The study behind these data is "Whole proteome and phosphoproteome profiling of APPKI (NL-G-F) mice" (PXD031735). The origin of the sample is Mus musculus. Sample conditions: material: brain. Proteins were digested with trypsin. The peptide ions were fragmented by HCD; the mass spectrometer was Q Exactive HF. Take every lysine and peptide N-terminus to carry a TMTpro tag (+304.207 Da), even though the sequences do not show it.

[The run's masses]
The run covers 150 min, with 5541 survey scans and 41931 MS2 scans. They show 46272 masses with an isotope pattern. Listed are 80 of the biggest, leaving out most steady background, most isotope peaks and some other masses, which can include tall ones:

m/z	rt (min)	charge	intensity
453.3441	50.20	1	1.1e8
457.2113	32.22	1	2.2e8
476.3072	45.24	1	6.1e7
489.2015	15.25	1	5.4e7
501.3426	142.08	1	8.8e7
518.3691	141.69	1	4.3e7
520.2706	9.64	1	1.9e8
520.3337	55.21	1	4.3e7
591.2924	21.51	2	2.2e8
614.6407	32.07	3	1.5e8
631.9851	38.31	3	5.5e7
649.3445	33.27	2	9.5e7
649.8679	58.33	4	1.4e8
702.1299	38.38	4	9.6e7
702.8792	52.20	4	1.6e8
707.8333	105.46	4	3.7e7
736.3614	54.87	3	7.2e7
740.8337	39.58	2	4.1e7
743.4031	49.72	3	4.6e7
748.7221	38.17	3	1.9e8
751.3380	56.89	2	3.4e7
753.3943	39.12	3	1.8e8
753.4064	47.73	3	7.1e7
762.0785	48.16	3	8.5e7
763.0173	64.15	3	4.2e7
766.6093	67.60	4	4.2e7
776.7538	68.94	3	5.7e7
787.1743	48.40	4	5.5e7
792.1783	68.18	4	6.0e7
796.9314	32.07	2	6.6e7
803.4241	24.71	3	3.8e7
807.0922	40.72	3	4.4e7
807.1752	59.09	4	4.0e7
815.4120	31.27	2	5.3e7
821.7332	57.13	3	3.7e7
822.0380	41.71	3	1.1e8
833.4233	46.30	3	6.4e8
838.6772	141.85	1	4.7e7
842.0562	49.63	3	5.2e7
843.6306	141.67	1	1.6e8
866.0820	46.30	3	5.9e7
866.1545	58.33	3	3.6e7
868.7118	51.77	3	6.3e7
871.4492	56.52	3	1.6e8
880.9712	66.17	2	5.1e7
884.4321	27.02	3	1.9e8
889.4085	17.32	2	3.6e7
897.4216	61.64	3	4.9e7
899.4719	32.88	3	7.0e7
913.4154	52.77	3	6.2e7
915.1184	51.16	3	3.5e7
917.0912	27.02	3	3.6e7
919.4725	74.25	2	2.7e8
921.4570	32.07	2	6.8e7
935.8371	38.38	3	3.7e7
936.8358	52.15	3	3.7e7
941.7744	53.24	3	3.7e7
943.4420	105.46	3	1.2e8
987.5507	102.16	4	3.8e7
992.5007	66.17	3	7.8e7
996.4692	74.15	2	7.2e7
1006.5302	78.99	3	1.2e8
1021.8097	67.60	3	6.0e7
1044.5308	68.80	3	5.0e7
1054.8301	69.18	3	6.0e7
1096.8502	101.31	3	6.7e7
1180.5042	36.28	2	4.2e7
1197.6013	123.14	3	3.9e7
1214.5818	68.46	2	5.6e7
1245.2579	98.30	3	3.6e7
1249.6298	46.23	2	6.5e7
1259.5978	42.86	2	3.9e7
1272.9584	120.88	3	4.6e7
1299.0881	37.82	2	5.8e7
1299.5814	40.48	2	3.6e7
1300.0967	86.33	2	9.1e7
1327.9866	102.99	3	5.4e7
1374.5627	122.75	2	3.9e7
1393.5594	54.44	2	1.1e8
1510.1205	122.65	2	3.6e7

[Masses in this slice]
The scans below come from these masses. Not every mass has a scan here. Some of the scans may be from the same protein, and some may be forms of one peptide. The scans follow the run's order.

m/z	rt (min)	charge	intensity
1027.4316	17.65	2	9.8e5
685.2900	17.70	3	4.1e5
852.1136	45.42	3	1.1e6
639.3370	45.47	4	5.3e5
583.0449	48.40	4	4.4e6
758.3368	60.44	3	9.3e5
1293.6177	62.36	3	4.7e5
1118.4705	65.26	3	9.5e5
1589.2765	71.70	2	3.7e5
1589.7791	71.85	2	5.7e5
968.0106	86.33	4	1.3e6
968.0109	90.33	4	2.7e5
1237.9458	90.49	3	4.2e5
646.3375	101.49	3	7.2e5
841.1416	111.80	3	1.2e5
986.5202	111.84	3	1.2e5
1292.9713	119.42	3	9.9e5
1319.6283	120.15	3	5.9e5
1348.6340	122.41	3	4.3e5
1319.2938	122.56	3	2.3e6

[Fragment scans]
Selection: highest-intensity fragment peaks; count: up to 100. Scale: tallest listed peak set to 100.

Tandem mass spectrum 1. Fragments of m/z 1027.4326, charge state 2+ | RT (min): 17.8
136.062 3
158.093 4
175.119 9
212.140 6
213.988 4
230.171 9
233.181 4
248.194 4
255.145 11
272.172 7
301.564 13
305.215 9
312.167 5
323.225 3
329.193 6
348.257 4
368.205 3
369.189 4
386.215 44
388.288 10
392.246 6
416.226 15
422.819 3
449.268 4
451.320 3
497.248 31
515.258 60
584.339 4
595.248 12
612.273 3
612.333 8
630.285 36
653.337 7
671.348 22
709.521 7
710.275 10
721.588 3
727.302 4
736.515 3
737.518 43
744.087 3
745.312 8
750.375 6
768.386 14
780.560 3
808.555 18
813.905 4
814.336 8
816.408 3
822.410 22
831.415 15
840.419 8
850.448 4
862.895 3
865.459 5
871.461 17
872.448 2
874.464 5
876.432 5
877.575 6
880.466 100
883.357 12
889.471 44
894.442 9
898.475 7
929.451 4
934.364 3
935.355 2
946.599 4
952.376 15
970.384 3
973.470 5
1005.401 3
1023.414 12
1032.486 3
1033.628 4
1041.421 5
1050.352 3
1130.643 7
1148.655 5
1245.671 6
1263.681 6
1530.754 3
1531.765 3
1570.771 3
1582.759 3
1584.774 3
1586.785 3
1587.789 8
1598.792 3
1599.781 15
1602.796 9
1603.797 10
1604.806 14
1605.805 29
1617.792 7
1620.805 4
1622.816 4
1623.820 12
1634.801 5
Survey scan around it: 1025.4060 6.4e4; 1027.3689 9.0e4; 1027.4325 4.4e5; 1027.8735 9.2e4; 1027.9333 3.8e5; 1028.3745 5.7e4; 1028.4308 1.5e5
Annotation: {"y1+": 175.119, "y2+": 272.172, "y3+": 329.193, "y4+": 386.215, "y5+": 515.258, "y6+": 630.285, "y7+": 745.312, "b1+": 737.518, "b2+": 808.555, "y1-NH3+": 158.093, "y2-NH3+": 255.145, "y3-NH3+": 312.167, "y4-H2O+": 368.205, "y4-NH3+": 369.189, "y5-H2O+": 497.248, "y6-H2O+": 612.273, "y7-H2O+": 727.302, "y8-H3PO4+": 814.336, "b3-H3PO4+": 877.575, "a1+": 709.521, "a2+": 780.560, "whole tag": 305.215}
Best hit: KAS[Phospho]S[Phospho]S[Phospho]DDEGGPR (confidence 0.99)
Protein: A-kinase anchor protein 12 (Akap12, Q9WTQ5)

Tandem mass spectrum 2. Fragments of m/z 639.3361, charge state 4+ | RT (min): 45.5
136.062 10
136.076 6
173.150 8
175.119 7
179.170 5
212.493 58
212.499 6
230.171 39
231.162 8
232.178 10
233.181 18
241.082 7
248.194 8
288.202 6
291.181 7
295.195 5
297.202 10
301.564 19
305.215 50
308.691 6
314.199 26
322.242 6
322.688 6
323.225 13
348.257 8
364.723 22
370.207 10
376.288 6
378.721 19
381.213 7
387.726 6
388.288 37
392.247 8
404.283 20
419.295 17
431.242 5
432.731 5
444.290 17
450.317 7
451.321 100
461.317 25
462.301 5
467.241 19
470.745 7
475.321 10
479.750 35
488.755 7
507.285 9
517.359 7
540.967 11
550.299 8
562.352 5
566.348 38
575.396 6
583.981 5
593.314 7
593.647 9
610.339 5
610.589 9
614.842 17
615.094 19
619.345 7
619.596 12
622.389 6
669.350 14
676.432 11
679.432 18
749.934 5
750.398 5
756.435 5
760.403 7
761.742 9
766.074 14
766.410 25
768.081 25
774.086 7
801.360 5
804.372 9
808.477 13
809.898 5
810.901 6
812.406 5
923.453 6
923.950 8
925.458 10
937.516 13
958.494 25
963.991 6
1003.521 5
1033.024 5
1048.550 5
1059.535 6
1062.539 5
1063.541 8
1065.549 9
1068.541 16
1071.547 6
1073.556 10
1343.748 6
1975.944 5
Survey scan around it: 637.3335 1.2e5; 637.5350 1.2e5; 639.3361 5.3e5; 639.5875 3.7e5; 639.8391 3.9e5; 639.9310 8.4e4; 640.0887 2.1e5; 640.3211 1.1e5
Annotation: {"y1+": 451.321, "y2+": 566.348, "y3+": 679.432, "y4+": 808.477, "y5+": 937.516, "y7++": 749.934, "b1+": 461.317, "b1++": 231.162, "y6-H2O+": 1048.550, "b3-H3PO4++": 314.199, "b4-H3PO4+": 756.435, "b4-H3PO4++": 378.721, "b6-H3PO4+": 958.494, "b6-H3PO4++": 479.750, "b12-H3PO4++": 1003.521, "precursor-H3PO4++++": 614.842, "whole tag": 305.215, "precursor-H3PO4++++ iso1": 615.094}
Best hit: RPS[Phospho]ESDKEEELDK (confidence 0.98)
Protein: A-kinase anchor protein 12 (Akap12, Q9WTQ5)

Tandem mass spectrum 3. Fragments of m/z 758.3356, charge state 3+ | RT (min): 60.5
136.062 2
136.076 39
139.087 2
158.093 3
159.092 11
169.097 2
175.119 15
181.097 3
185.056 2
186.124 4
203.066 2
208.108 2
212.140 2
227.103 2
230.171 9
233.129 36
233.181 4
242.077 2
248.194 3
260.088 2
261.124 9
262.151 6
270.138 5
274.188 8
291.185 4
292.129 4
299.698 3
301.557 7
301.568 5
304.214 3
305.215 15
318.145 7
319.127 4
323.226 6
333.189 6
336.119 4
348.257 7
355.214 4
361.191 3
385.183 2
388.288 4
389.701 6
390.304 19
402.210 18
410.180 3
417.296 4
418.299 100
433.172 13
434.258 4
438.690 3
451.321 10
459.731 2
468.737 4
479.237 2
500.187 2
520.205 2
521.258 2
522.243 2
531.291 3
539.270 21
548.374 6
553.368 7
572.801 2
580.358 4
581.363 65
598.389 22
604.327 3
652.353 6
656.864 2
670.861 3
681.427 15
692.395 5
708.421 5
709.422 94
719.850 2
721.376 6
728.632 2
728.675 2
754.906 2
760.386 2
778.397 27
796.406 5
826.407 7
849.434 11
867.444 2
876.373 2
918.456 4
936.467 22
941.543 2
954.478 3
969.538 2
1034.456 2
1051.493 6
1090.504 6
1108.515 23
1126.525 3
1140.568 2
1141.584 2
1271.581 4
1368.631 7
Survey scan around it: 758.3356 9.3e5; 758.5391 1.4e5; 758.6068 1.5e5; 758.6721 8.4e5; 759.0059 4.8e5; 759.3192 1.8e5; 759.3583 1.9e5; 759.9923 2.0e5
Annotation: {"y1+": 175.119, "y2+": 262.151, "y3+": 333.189, "y4+": 500.187, "y5++": 319.127, "b1+": 418.299, "b2+": 581.363, "b3+": 709.422, "b5+": 969.538, "b7+": 1141.584, "y1-NH3+": 158.093, "y4-H3PO4+": 402.210, "y5-H3PO4+": 539.270, "y5-H3PO4++": 270.138, "y6-H3PO4+": 652.353, "y7-H2O++": 410.180, "y8-H3PO4+": 796.406, "y8-H2O+": 876.373, "y8-H2O++": 438.690, "y9-H3PO4+": 867.444, "b3-NH3+": 692.395, "a1+": 390.304, "a2+": 553.368, "a3+": 681.427, "a5+": 941.543, "int(PY-CO)": 233.129, "int(PY)": 261.124, "int(YQ)": 292.129, "int(PYG)": 318.145, "int(YGD)": 336.119, "int(PYGD)": 433.172, "immonium Y": 136.076, "whole tag": 305.215}
Best hit: LYQPYGDS[Phospho]AGSLHS[Phospho]ASR (confidence 0.60); LYQPYGDSAGS[Phospho]LHS[Phospho]ASR (confidence 0.30); LYQPY[Phospho]GDSAGSLHS[Phospho]ASR (confidence 0.10)
The doubt is over which residue is modified.
Protein: Cadherin EGF LAG seven-pass G-type receptor 2 (Celsr2, Q9R0M0)

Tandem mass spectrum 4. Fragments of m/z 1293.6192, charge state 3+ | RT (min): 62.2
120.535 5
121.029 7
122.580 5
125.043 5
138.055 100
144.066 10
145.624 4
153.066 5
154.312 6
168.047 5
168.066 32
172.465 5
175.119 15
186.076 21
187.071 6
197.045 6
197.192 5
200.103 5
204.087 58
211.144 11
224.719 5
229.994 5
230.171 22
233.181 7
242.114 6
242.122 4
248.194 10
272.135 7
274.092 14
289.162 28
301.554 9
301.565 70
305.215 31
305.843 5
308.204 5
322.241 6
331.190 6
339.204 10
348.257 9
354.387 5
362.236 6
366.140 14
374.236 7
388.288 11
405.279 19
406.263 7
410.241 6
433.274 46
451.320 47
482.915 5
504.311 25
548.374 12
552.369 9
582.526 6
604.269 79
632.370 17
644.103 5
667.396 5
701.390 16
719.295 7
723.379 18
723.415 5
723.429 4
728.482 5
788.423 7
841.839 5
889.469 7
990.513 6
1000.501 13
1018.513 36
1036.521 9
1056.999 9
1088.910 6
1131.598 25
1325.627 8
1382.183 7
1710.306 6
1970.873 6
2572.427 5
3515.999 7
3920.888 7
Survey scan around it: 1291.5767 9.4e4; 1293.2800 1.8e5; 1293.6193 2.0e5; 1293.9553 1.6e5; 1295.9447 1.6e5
Annotation: {"y1+": 175.119, "y2+": 289.162, "y5+": 604.269, "y6+": 719.295, "b1+": 433.274, "b2+": 504.311, "b3+": 632.370, "y2-NH3+": 272.135, "b4-H3PO4+": 701.390, "b5-H3PO4+": 788.423, "b6-H3PO4+": 889.469, "b7-H3PO4+": 1018.513, "b8-H3PO4+": 1131.598, "a1+": 405.279, "int(PLQ)": 339.204, "int(PLQA)": 410.241, "whole tag": 305.215}
Best hit: QAQS[Phospho]STEIPLQAESGQGTEEEAAKDGEENR isolated at M+1 (confidence 0.45); QAQSS[Phospho]TEIPLQAESGQGTEEEAAKDGEENR isolated at M+1 (confidence 0.20); QAQSST[Phospho]EIPLQAESGQGTEEEAAKDGEENR isolated at M+1 (confidence 0.15); another sequence or form (confidence 0.20)
The doubt is over which residue is modified.
Protein: A-kinase anchor protein 12 (Akap12, Q9WTQ5), if the peptide is right

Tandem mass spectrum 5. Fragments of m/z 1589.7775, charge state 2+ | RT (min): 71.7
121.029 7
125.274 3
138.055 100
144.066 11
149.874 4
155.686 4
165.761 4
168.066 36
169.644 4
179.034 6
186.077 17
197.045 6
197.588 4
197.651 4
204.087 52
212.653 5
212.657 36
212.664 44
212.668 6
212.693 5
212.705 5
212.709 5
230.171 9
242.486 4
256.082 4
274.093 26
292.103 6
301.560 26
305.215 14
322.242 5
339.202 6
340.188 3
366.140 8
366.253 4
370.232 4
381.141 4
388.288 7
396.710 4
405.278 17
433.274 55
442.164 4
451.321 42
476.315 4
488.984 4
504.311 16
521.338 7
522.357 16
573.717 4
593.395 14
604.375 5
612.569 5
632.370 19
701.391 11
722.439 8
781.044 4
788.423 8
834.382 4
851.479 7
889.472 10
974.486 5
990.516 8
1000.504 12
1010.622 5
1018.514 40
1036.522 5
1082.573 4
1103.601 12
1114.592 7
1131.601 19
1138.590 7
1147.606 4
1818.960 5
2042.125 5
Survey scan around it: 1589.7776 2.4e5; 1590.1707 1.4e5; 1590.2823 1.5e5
Annotation: {"y1+": 451.321, "y2+": 522.357, "y3+": 593.395, "y4+": 722.439, "y5+": 851.479, "y8+": 1138.590, "b1+": 433.274, "b2+": 504.311, "b3+": 632.370, "b4-H3PO4+": 701.391, "b5-H3PO4+": 788.423, "b6-H3PO4+": 889.472, "b7-H3PO4+": 1018.514, "b8-H3PO4+": 1131.601, "a1+": 405.278, "a2+": 476.315, "a3+": 604.375, "int(PLQ)": 339.202, "int(EIP)": 340.188, "whole tag": 305.215}
Best hit: QAQS[Phospho]STEIPLQAESGQGTEEEAAK isolated at M+1 (confidence 0.35); QAQSSTEIPLQAES[Phospho]GQGTEEEAAK isolated at M+1 (confidence 0.30); QAQSS[Phospho]TEIPLQAESGQGTEEEAAK isolated at M+1 (confidence 0.20); QAQSST[Phospho]EIPLQAESGQGTEEEAAK isolated at M+1 (confidence 0.10)
The doubt is over which residue is modified.
Protein: A-kinase anchor protein 12 (Akap12, Q9WTQ5)

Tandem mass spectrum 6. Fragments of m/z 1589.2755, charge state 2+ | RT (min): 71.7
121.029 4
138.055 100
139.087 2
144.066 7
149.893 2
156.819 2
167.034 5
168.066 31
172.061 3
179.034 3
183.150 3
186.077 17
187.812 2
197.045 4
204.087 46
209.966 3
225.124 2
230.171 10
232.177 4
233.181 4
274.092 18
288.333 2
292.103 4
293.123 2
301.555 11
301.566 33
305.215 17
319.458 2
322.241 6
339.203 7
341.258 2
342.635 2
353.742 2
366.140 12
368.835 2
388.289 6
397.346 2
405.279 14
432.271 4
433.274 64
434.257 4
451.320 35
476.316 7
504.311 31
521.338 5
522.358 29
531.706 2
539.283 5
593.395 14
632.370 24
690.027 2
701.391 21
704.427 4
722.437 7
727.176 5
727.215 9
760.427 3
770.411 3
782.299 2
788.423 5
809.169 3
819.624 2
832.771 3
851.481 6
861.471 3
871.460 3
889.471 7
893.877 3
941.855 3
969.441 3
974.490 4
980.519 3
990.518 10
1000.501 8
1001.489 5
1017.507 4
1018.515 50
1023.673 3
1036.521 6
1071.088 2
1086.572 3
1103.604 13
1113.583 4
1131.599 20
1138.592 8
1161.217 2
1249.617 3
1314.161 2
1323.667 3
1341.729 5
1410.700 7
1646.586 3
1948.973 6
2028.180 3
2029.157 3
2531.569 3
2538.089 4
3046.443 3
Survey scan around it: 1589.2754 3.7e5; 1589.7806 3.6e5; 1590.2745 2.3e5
Annotation: {"y1+": 451.320, "y2+": 522.358, "y3+": 593.395, "y4+": 722.437, "y5+": 851.481, "y6+": 980.519, "y8+": 1138.592, "y10+": 1323.667, "y11+": 1410.700, "y16+": 1948.973, "b1+": 433.274, "b2+": 504.311, "b3+": 632.370, "y4-H2O+": 704.427, "y9-NH3+": 1249.617, "b4-H3PO4+": 701.391, "b5-H3PO4+": 788.423, "b6-H3PO4+": 889.471, "b6-H2O+": 969.441, "b7-H3PO4+": 1018.515, "b8-H3PO4+": 1131.599, "b10-H3PO4+": 1341.729, "a1+": 405.279, "a2+": 476.316, "int(PLQ)": 339.203, "int(PLQAE)": 539.283, "whole tag": 305.215}
Best hit: QAQS[Phospho]STEIPLQAESGQGTEEEAAK (confidence 0.80); QAQSS[Phospho]TEIPLQAESGQGTEEEAAK (confidence 0.10); QAQSST[Phospho]EIPLQAESGQGTEEEAAK (confidence 0.05)
The doubt is over which residue is modified.
Protein: A-kinase anchor protein 12 (Akap12, Q9WTQ5)

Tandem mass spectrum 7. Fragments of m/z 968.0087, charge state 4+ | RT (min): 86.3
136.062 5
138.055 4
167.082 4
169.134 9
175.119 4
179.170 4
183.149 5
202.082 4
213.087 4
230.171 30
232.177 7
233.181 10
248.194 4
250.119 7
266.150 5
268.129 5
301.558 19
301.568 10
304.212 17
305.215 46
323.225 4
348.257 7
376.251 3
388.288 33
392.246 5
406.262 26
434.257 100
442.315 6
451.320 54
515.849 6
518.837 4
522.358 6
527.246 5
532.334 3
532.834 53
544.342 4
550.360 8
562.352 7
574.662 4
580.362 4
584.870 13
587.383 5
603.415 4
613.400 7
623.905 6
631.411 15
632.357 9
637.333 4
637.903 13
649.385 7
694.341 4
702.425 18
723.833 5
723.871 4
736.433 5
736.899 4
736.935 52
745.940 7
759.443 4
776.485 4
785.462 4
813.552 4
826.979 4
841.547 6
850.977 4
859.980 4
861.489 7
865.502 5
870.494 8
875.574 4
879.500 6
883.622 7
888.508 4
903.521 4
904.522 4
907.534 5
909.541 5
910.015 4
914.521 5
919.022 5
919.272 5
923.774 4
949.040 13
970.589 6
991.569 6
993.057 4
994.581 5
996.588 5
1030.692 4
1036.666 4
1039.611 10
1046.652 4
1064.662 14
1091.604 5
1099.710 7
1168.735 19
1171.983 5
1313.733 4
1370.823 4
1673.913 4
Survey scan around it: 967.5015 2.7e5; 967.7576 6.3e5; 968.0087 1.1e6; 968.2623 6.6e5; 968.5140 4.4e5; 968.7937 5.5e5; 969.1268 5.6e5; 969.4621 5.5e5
Annotation: {"y1+": 451.320, "y2+": 883.622, "y2++": 442.315, "y3+": 1030.692, "y3++": 515.849, "b1+": 434.257, "b3+": 632.357, "b4+": 1064.662, "b4++": 532.834, "b6++": 637.903, "b7++": 702.425, "y4-H3PO4+": 1099.710, "y4-H3PO4++": 550.360, "y8-H3PO4++": 759.443, "y10-H3PO4++": 859.980, "b4-H2O+": 1046.652, "b8-H3PO4++": 736.935, "b9-H3PO4++": 785.462, "b11-H3PO4++": 879.500, "a1+": 406.262, "a4+": 1036.666, "int(SN)": 202.082, "int(PVSNE)": 527.246, "int(PTK-H2O)": 613.400, "int(PTK)": 631.411, "int(PTKPL)": 841.547, "int(PTKPLE)": 970.589, "whole tag": 305.215}
Best hit: EPTKPLES[Phospho]PTSPVSNETTSS[Phospho]FKK isolated at M+1 (confidence 0.80); EPTKPLESPTS[Phospho]PVSNETTSS[Phospho]FKK isolated at M+1 (confidence 0.05); another sequence or form (confidence 0.15)
The doubt is over which residue is modified.
Protein: A-kinase anchor protein 12 (Akap12, Q9WTQ5)

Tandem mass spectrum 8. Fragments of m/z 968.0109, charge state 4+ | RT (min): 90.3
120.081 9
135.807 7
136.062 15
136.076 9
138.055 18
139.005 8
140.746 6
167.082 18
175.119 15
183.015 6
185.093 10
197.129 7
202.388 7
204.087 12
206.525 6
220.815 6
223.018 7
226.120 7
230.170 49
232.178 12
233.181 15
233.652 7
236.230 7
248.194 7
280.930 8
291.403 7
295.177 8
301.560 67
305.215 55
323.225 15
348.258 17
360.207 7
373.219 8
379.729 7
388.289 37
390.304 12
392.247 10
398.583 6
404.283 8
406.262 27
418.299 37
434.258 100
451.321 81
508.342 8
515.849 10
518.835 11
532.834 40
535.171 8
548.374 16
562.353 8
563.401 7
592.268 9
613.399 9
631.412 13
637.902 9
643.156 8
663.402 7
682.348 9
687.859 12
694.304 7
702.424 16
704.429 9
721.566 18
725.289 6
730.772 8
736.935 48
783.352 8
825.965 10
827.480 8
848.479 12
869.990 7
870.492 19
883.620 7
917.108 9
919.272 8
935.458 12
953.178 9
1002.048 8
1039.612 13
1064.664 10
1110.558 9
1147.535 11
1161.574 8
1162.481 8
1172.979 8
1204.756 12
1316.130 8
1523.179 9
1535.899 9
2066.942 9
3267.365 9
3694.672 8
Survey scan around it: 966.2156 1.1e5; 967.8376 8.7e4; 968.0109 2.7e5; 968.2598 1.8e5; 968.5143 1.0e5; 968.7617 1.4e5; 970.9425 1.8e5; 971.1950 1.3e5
Annotation: {"y1+": 451.321, "y2+": 883.620, "y3++": 515.849, "y5+": 1204.756, "y8+": 1535.899, "y19+++": 935.458, "b1+": 434.258, "b4+": 1064.664, "b4++": 532.834, "b6++": 637.902, "b7++": 702.424, "b8-H3PO4++": 736.935, "a1+": 406.262, "int(PTK-H2O)": 613.399, "int(PTK)": 631.412, "immonium F": 120.081, "whole tag": 305.215}
Best hit: EPTKPLES[Phospho]PTS[Phospho]PVSNETTSSFKK isolated at M+1 (confidence 0.60); EPTKPLES[Phospho]PTSPVS[Phospho]NETTSSFKK isolated at M+1 (confidence 0.10); EPTKPLES[Phospho]PT[Phospho]SPVSN[Deamidated]ETTSSFKK (confidence 0.10); EPTKPLES[Phospho]PT[Phospho]SPVSNETTSSFKK isolated at M+1 (confidence 0.05); another sequence or form (confidence 0.15)
Protein: A-kinase anchor protein 12 (Akap12, Q9WTQ5)

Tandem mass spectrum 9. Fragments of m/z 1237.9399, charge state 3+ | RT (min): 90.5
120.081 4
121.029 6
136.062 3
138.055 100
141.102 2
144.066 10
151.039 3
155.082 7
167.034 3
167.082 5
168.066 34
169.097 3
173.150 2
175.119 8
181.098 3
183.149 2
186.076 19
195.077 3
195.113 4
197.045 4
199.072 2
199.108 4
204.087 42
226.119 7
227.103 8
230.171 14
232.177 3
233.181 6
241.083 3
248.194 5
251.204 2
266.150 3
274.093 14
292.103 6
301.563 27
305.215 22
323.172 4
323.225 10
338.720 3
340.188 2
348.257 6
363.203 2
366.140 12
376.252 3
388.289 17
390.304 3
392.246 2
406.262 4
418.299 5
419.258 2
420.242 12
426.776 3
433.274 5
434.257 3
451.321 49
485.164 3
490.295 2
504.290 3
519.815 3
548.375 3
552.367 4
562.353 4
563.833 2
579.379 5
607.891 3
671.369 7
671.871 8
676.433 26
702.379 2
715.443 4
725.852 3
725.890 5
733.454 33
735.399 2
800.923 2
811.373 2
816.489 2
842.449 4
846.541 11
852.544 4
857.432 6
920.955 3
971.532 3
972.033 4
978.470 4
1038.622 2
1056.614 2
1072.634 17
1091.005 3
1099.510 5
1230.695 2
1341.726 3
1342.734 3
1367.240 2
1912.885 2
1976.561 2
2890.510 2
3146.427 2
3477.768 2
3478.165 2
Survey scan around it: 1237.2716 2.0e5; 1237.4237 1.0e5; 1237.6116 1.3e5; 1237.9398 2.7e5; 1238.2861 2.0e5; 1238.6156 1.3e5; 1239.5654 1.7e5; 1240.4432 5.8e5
Annotation: {"y1+": 451.321, "y2+": 579.379, "y3+": 676.433, "y3++": 338.720, "y4+": 733.454, "y5+": 846.541, "y7+": 1072.634, "y9+": 1230.695, "b1+": 420.242, "b2+": 852.544, "b2++": 426.776, "b3+": 1038.622, "b3++": 519.815, "b6+": 1341.726, "b6++": 671.369, "b7++": 735.399, "b9++": 857.432, "y2-NH3+": 562.353, "y4-H2O+": 715.443, "b14-H3PO4++": 1099.510, "a1+": 392.246, "int(PEL)": 340.188, "whole tag": 305.215, "b6++ iso1": 671.871, "b6+ iso1": 1342.734}
Best hit: DKWSTDQEDGS[Phospho]DQDLAGTPELGPQK isolated at M+2 (confidence 0.95)
Protein: Protein cordon-bleu (Cobl, Q5NBX1)

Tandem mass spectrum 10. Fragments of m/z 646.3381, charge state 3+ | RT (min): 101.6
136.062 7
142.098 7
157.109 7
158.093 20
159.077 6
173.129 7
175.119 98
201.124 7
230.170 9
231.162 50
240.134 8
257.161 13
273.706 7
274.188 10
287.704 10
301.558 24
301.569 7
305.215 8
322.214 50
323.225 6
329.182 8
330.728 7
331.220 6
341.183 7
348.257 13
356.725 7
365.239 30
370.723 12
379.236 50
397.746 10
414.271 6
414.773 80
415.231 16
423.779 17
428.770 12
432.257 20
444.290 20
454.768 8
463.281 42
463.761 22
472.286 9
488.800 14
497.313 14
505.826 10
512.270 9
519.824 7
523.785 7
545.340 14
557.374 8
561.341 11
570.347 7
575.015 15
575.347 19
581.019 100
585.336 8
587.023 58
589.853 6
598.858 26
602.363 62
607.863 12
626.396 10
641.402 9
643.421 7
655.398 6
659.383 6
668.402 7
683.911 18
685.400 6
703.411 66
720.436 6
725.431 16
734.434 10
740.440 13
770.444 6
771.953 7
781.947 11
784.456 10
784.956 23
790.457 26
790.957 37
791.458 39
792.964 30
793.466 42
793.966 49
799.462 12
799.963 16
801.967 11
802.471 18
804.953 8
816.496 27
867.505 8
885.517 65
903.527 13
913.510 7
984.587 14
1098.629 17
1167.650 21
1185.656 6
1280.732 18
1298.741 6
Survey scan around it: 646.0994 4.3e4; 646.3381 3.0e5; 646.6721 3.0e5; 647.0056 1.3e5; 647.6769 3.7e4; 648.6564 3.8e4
Annotation: {"y1+": 175.119, "y2+": 274.188, "y4+": 432.257, "y5+": 545.340, "y6+": 602.363, "y7+": 703.411, "y8+": 816.496, "b1++": 231.162, "b2++": 287.704, "y1-H2O+": 157.109, "y1-NH3+": 158.093, "y2-NH3+": 257.161, "y4-NH3+": 415.231, "y6-NH3+": 585.336, "y7-H2O+": 685.400, "y8-NH3+": 799.462, "y9-H3PO4+": 885.517, "y10-H3PO4+": 984.587, "y11-H3PO4+": 1098.629, "b2-NH3+": 557.374, "b3-H3PO4+": 643.421, "b3-H3PO4++": 322.214, "b4-H3PO4++": 379.236, "b5-H3PO4++": 428.770, "b6-H3PO4++": 512.270, "int(TGLG)": 329.182, "whole tag": 305.215}
Best hit: RLS[Phospho]NVS[Phospho]LTGLGTVR (confidence 0.99)
Protein: Serine/threonine-protein kinase D1 (Prkd1, Q62101)

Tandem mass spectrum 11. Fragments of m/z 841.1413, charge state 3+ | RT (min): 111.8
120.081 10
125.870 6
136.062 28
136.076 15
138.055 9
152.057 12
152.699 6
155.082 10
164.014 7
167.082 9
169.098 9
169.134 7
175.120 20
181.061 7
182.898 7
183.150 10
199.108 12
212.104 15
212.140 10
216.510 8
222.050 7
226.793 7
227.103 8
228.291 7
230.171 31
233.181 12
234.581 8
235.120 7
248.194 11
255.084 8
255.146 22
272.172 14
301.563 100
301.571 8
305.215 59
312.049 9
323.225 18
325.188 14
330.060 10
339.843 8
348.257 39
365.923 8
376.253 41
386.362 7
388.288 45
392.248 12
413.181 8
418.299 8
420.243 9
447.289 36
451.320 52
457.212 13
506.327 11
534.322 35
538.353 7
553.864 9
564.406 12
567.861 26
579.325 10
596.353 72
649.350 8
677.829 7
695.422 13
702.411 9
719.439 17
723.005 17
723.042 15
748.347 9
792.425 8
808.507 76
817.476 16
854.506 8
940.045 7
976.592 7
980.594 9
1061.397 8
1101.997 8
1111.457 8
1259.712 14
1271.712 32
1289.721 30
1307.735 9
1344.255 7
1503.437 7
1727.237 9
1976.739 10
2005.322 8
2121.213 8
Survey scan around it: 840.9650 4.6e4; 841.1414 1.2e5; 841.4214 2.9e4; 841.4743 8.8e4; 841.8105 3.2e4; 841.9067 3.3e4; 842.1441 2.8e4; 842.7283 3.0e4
Annotation: {"y1+": 175.120, "y2+": 272.172, "y5+": 596.353, "y6+": 695.422, "y7+": 808.507, "b1+": 376.253, "b2+": 447.289, "b3+": 534.322, "b5+": 702.411, "b6++": 567.861, "y2-NH3+": 255.146, "y5-NH3+": 579.325, "y12-H3PO4+": 1289.721, "a1+": 348.257, "a3+": 506.327, "int(PNL)": 325.188, "whole tag": 305.215}
Best hit: AASPAKPSS[Phospho]LDLVPNLPR (confidence 0.65); AASPAKPS[Phospho]SLDLVPNLPR (confidence 0.35)
The doubt is over which residue is modified.
Protein: Synaptopodin (Synpo, Q8CC35)

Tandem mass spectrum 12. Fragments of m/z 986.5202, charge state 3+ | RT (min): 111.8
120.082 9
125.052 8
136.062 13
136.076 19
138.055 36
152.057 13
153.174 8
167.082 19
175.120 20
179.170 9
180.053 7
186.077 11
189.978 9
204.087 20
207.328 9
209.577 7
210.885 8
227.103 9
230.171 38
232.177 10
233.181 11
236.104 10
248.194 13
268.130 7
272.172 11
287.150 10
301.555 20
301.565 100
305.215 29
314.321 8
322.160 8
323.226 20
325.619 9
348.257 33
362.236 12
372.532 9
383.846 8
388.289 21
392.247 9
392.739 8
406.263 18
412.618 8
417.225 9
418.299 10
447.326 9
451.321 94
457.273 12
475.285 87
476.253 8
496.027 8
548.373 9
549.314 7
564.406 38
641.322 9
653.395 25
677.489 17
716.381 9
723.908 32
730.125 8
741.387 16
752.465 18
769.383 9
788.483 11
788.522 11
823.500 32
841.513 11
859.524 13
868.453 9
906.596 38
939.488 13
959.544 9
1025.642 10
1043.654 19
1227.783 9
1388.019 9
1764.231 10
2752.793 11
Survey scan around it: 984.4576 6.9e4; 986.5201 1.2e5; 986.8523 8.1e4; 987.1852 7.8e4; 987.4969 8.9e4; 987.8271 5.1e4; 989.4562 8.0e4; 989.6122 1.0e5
Annotation: {"y1+": 451.321, "y2+": 564.406, "y3+": 677.489, "y5+": 906.596, "y6+": 1043.654, "b1+": 406.263, "b4+": 769.383, "b5+": 868.453, "b6+": 939.488, "y4-NH3+": 788.522, "y6-H2O+": 1025.642, "b2-H3PO4+": 475.285, "b6-H3PO4+": 841.513, "a4+": 741.387, "whole tag": 305.215}
Best hit: TS[Phospho]PVVAPTSEPSS[Phospho]PLHTQLLK (confidence 0.40); TS[Phospho]PVVAPTSEPS[Phospho]SPLHTQLLK (confidence 0.20); TS[Phospho]PVVAPTS[Phospho]EPSSPLHTQLLK (confidence 0.20); TS[Phospho]PVVAPT[Phospho]SEPSSPLHTQLLK (confidence 0.15)
The doubt is over which residue is modified.
Protein: SLIT-ROBO Rho GTPase-activating protein 2 (Srgap2, Q91Z67)

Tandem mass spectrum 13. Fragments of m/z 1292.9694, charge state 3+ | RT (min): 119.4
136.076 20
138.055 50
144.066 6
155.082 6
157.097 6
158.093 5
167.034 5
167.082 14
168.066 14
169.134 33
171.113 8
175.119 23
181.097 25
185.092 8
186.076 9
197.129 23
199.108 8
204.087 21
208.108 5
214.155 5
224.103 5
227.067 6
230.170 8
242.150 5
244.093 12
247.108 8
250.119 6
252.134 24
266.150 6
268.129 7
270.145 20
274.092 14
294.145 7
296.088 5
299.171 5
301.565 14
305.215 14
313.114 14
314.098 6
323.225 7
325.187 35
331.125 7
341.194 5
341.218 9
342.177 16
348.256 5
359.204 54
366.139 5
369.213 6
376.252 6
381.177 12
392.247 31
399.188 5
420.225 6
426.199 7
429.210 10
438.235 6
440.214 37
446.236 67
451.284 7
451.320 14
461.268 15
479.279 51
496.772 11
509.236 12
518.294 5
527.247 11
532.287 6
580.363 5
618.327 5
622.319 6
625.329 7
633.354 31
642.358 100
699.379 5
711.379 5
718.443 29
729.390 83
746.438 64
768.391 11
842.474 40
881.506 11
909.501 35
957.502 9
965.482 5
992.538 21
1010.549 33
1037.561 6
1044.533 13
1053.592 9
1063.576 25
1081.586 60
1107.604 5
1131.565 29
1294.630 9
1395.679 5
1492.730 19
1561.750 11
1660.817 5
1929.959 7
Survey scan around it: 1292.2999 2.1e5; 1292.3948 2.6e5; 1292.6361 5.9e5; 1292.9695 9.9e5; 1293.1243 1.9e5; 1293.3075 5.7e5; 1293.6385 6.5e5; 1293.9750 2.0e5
Annotation: {"y1+": 175.119, "y3+": 359.204, "y4+": 446.236, "y6+": 642.358, "y7+": 729.390, "y8+": 842.474, "y9+": 957.502, "y10+": 1044.533, "y11+": 1131.565, "y12+": 1294.630, "y13+": 1395.679, "y14+": 1492.730, "b1+": 392.247, "b2+": 479.279, "b4+": 633.354, "b5+": 746.438, "b6+": 909.501, "b7+": 1010.549, "b8+": 1081.586, "y1-NH3+": 158.093, "y3-H2O+": 341.194, "y3-NH3+": 342.177, "y4-NH3+": 429.210, "y6-NH3+": 625.329, "y7-H2O+": 711.379, "y15-H3PO4+": 1561.750, "y16-H3PO4+": 1660.817, "y19-H3PO4+": 1929.959, "y19-H3PO4++": 965.482, "b2-H2O+": 461.268, "b7-H2O+": 992.538, "b8-H2O+": 1063.576, "a2+": 451.284, "a5+": 718.443, "a6+": 881.506, "a8+": 1053.592, "int(PG)": 155.082, "int(SP-CO)": 157.097, "int(SP-H2O)": 167.082, "int(PV-CO)": 169.134, "int(GL)": 171.113, "int(PT-H2O)": 181.097, "int(SP)": 185.092, "int(PV)": 197.129, "int(PT)": 199.108, "int(LQ-CO)": 214.155, "int(LQ)": 242.150, "int(QD)": 244.093, "int(TAP-H2O)": 252.134, "int(TAP)": 270.145, "int(QDS-H2O)": 313.114, "int(PVQ)": 325.187, "int(QDS)": 331.125, "int(TAPV)": 369.213, "int(PVQD)": 440.214, "int(PVQDS)": 527.247, "immonium Y": 136.076, "whole tag": 305.215}
Best hit: SSPGLYTAPVQDSLQPTAVS[Phospho]PTYSSDISPVSPSR isolated at M+1 (confidence 0.98)
Protein: Synaptopodin (Synpo, Q8CC35)

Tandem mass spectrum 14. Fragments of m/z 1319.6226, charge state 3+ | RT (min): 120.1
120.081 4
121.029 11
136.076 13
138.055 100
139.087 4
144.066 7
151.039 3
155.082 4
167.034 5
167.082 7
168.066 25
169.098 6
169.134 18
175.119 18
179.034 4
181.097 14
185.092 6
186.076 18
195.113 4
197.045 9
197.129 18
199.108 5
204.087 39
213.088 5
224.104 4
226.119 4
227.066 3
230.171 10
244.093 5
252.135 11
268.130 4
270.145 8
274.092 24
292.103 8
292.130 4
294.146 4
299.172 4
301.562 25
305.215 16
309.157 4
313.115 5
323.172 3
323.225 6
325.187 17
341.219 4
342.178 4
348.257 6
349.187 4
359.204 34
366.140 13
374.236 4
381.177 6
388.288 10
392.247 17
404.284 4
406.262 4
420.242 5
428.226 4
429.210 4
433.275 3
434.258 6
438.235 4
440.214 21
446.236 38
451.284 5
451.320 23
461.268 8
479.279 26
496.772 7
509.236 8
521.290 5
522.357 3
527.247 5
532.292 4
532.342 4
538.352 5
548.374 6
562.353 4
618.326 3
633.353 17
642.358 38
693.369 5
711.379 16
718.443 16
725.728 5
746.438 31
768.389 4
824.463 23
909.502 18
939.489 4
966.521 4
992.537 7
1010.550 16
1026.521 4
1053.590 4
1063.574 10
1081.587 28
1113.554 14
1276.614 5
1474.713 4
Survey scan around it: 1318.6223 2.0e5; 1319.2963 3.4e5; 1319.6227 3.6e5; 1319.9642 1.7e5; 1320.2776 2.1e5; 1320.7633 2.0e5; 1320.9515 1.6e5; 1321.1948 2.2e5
Annotation: {"y1+": 175.119, "y3+": 359.204, "y4+": 446.236, "y6+": 642.358, "b1+": 392.247, "b2+": 479.279, "b4+": 633.353, "b5+": 746.438, "b6+": 909.502, "b7+": 1010.550, "b8+": 1081.587, "y3-NH3+": 342.178, "y4-H2O+": 428.226, "y4-NH3+": 429.210, "y7-H3PO4+": 711.379, "y8-H3PO4+": 824.463, "y9-H3PO4+": 939.489, "y10-H3PO4+": 1026.521, "y11-H3PO4+": 1113.554, "y12-H3PO4+": 1276.614, "y14-H3PO4+": 1474.713, "b2-H2O+": 461.268, "b7-H2O+": 992.537, "b8-H2O+": 1063.574, "a2+": 451.284, "a5+": 718.443, "a8+": 1053.590, "int(TAP-H2O)": 252.135, "int(TAP)": 270.145, "int(PVQ)": 325.187, "int(PVQD)": 440.214, "int(PVQDS)": 527.247, "immonium Y": 136.076, "whole tag": 305.215}
Best hit: SSPGLYTAPVQDSLQPTAVS[Phospho]PTYSSDIS[Phospho]PVSPSR isolated at M+1 (confidence 0.75); SSPGLYTAPVQDS[Phospho]LQPTAVSPTYSSDIS[Phospho]PVSPSR isolated at M+1 (confidence 0.10); SSPGLYTAPVQDSLQPT[Phospho]AVSPTYSSDIS[Phospho]PVSPSR isolated at M+1 (confidence 0.10)
The doubt is over which residue is modified.
Protein: Synaptopodin (Synpo, Q8CC35)

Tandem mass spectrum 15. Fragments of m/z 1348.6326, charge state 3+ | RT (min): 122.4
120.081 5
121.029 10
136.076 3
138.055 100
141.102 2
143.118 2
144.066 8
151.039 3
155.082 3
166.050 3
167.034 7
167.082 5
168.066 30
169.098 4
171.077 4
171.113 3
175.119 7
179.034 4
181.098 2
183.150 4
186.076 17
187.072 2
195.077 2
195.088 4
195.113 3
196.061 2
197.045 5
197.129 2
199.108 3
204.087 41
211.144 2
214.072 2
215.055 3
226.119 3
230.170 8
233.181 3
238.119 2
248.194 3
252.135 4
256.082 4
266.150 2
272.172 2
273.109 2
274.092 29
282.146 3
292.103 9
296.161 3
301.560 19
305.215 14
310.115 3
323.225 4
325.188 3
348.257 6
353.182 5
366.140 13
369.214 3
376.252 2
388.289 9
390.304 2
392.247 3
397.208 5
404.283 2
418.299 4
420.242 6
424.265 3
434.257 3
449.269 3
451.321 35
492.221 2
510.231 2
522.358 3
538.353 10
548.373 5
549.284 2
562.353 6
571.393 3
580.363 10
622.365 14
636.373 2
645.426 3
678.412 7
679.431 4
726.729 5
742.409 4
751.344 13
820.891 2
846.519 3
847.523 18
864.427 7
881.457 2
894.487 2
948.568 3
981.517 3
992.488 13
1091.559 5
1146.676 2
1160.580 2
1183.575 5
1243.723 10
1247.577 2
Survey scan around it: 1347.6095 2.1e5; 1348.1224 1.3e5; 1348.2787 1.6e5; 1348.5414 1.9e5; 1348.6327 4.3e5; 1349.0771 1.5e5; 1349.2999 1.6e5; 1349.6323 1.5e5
Annotation: {"y1+": 451.321, "y2+": 538.353, "y4+": 742.409, "y9+": 1247.577, "b1+": 420.242, "b2+": 549.284, "b4+": 751.344, "b5+": 864.427, "b6+": 992.488, "b7+": 1091.559, "y4-CH4SO+": 678.412, "y6-CH4SO+": 894.487, "y7-CH4SO+": 981.517, "y9-CH4SO+": 1183.575, "b8-H3PO4+": 1160.580, "a1+": 392.247, "whole tag": 305.215}
Best hit: DESDLQVS[Phospho]PQDGTLSAVAQEGLAVSDSSEGM[Oxidation]SK isolated at M+2 (confidence 0.50); DESDLQVSPQDGTLS[Phospho]AVAQ[Deamidated]EGLAVSDSSEGM[Oxidation]SK isolated at M+1 (confidence 0.10); DESDLQVSPQ[Deamidated]DGTLS[Phospho]AVAQEGLAVSDSSEGM[Oxidation]SK isolated at M+1 (confidence 0.10); DESDLQVSPQDGTLS[Phospho]AVAQEGLAVSDSSEGM[Oxidation]SK isolated at M+2 (confidence 0.05); another sequence or form (confidence 0.25)
Protein: A-kinase anchor protein 12 (Akap12, Q9WTQ5), if the peptide is right

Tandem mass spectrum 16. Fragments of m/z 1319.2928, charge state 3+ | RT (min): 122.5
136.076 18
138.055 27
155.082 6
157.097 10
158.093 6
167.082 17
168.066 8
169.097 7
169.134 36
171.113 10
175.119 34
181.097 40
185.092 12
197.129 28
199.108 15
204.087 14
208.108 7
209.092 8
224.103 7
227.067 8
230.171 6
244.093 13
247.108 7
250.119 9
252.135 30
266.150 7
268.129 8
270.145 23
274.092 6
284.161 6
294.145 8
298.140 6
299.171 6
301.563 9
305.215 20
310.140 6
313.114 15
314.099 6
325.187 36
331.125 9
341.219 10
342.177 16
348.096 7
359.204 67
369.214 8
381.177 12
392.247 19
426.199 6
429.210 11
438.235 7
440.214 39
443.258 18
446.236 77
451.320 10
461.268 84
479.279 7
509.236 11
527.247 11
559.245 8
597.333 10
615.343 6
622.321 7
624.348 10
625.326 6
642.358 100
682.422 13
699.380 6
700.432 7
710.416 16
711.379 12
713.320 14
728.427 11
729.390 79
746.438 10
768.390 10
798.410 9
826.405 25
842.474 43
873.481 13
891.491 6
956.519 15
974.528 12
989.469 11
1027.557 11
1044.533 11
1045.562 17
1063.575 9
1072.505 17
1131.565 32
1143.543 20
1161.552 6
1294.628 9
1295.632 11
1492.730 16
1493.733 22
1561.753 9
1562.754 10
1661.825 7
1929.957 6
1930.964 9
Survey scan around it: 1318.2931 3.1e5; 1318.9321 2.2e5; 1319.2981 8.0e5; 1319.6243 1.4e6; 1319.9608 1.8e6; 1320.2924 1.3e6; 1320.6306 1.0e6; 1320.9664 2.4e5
Annotation: {"y1+": 175.119, "y3+": 359.204, "y4+": 446.236, "y6+": 642.358, "y7+": 729.390, "y8+": 842.474, "y10+": 1044.533, "y11+": 1131.565, "y12+": 1294.628, "y14+": 1492.730, "b1+": 392.247, "b2+": 559.245, "b4+": 713.320, "b5+": 826.405, "b6+": 989.469, "b8+": 1161.552, "y1-NH3+": 158.093, "y3-NH3+": 342.177, "y4-NH3+": 429.210, "y6-H2O+": 624.348, "y6-NH3+": 625.326, "y7-H2O+": 711.379, "y15-H3PO4+": 1561.753, "y19-H3PO4+": 1929.957, "b2-H3PO4+": 461.268, "b4-H3PO4+": 615.343, "b5-H3PO4+": 728.427, "b6-H3PO4+": 891.491, "b7-H2O+": 1072.505, "b8-H3PO4+": 1063.575, "b8-H2O+": 1143.543, "a5+": 798.410, "int(PG)": 155.082, "int(SP-CO)": 157.097, "int(SP-H2O)": 167.082, "int(AP)": 169.097, "int(PV-CO)": 169.134, "int(GL)": 171.113, "int(PT-H2O)": 181.097, "int(SP)": 185.092, "int(PV)": 197.129, "int(PT)": 199.108, "int(QD)": 244.093, "int(TAP-H2O)": 252.135, "int(SPV-H2O)": 266.150, "int(TAP)": 270.145, "int(SPV)": 284.161, "int(QDS-H2O)": 313.114, "int(PVQ)": 325.187, "int(QDS)": 331.125, "int(TAPV)": 369.214, "int(PVQD)": 440.214, "int(PVQDS)": 527.247, "immonium Y": 136.076, "whole tag": 305.215, "y12+ iso1": 1295.632, "y14+ iso1": 1493.733, "y15-H3PO4+ iso1": 1562.754, "y19-H3PO4+ iso1": 1930.964}
Best hit: SS[Phospho]PGLYTAPVQDSLQPTAVS[Phospho]PTYSSDISPVSPSR (confidence 0.70); SS[Phospho]PGLYTAPVQDS[Phospho]LQPTAVSPTYSSDISPVSPSR (confidence 0.20); SS[Phospho]PGLYTAPVQDSLQPT[Phospho]AVSPTYSSDISPVSPSR (confidence 0.05)
The doubt is over which residue is modified.
Protein: Synaptopodin (Synpo, Q8CC35)

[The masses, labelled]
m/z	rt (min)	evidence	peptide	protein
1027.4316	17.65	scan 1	KAS[Phospho]S[Phospho]S[Phospho]DDEGGPR	Akap12
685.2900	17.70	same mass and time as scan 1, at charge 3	KAS[Phospho]S[Phospho]S[Phospho]DDEGGPR	Akap12
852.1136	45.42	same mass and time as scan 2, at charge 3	RPS[Phospho]ESDKEEELDK	Akap12
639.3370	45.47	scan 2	RPS[Phospho]ESDKEEELDK	Akap12
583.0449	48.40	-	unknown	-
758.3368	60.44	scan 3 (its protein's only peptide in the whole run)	LYQPYGDS[Phospho]AGSLHS[Phospho]ASR (site uncertain)	Celsr2 (rests on one peptide)
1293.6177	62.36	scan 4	QAQS[Phospho]STEIPLQAESGQGTEEEAAKDGEENR isolated at M+1 (only a guess)	Akap12, if the peptide is right
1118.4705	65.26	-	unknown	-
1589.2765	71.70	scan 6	QAQS[Phospho]STEIPLQAESGQGTEEEAAK (site uncertain)	Akap12
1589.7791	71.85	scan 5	QAQS[Phospho]STEIPLQAESGQGTEEEAAK isolated at M+1 (site uncertain)	Akap12
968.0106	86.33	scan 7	EPTKPLES[Phospho]PTSPVSNETTSS[Phospho]FKK isolated at M+1 (site uncertain)	Akap12
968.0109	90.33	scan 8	EPTKPLES[Phospho]PTS[Phospho]PVSNETTSSFKK isolated at M+1 (modification uncertain)	Akap12
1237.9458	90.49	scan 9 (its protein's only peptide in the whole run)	DKWSTDQEDGS[Phospho]DQDLAGTPELGPQK isolated at M+2	Cobl (rests on one peptide)
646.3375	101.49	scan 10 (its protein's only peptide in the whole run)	RLS[Phospho]NVS[Phospho]LTGLGTVR	Prkd1 (rests on one peptide)
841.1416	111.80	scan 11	AASPAKPSS[Phospho]LDLVPNLPR (site uncertain)	Synpo
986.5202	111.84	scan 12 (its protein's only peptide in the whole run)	TS[Phospho]PVVAPTSEPSS[Phospho]PLHTQLLK (site uncertain)	Srgap2 (rests on one peptide)
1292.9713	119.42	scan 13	SSPGLYTAPVQDSLQPTAVS[Phospho]PTYSSDISPVSPSR isolated at M+1	Synpo
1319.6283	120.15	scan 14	SSPGLYTAPVQDSLQPTAVS[Phospho]PTYSSDIS[Phospho]PVSPSR isolated at M+1 (site uncertain)	Synpo
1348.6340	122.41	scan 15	DESDLQVS[Phospho]PQDGTLSAVAQEGLAVSDSSEGM[Oxidation]SK isolated at M+2 (only a guess)	Akap12, if the peptide is right
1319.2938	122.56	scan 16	SS[Phospho]PGLYTAPVQDSLQPTAVS[Phospho]PTYSSDISPVSPSR (site uncertain)	Synpo

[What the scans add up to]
- Scans 1, 2, 5, 6, 7 and 8: 4 peptides of A-kinase anchor protein 12 (Akap12, Q9WTQ5). These scans cover residues 231-254, 263-285, 611-623 and 680-691 of its 1684 residues. Scans 4 and 15 may belong here too.
- Scans 11, 13, 14 and 16: 2 peptides of Synaptopodin (Synpo, Q8CC35). These scans cover residues 831-848 and 863-896 of its 929 residues.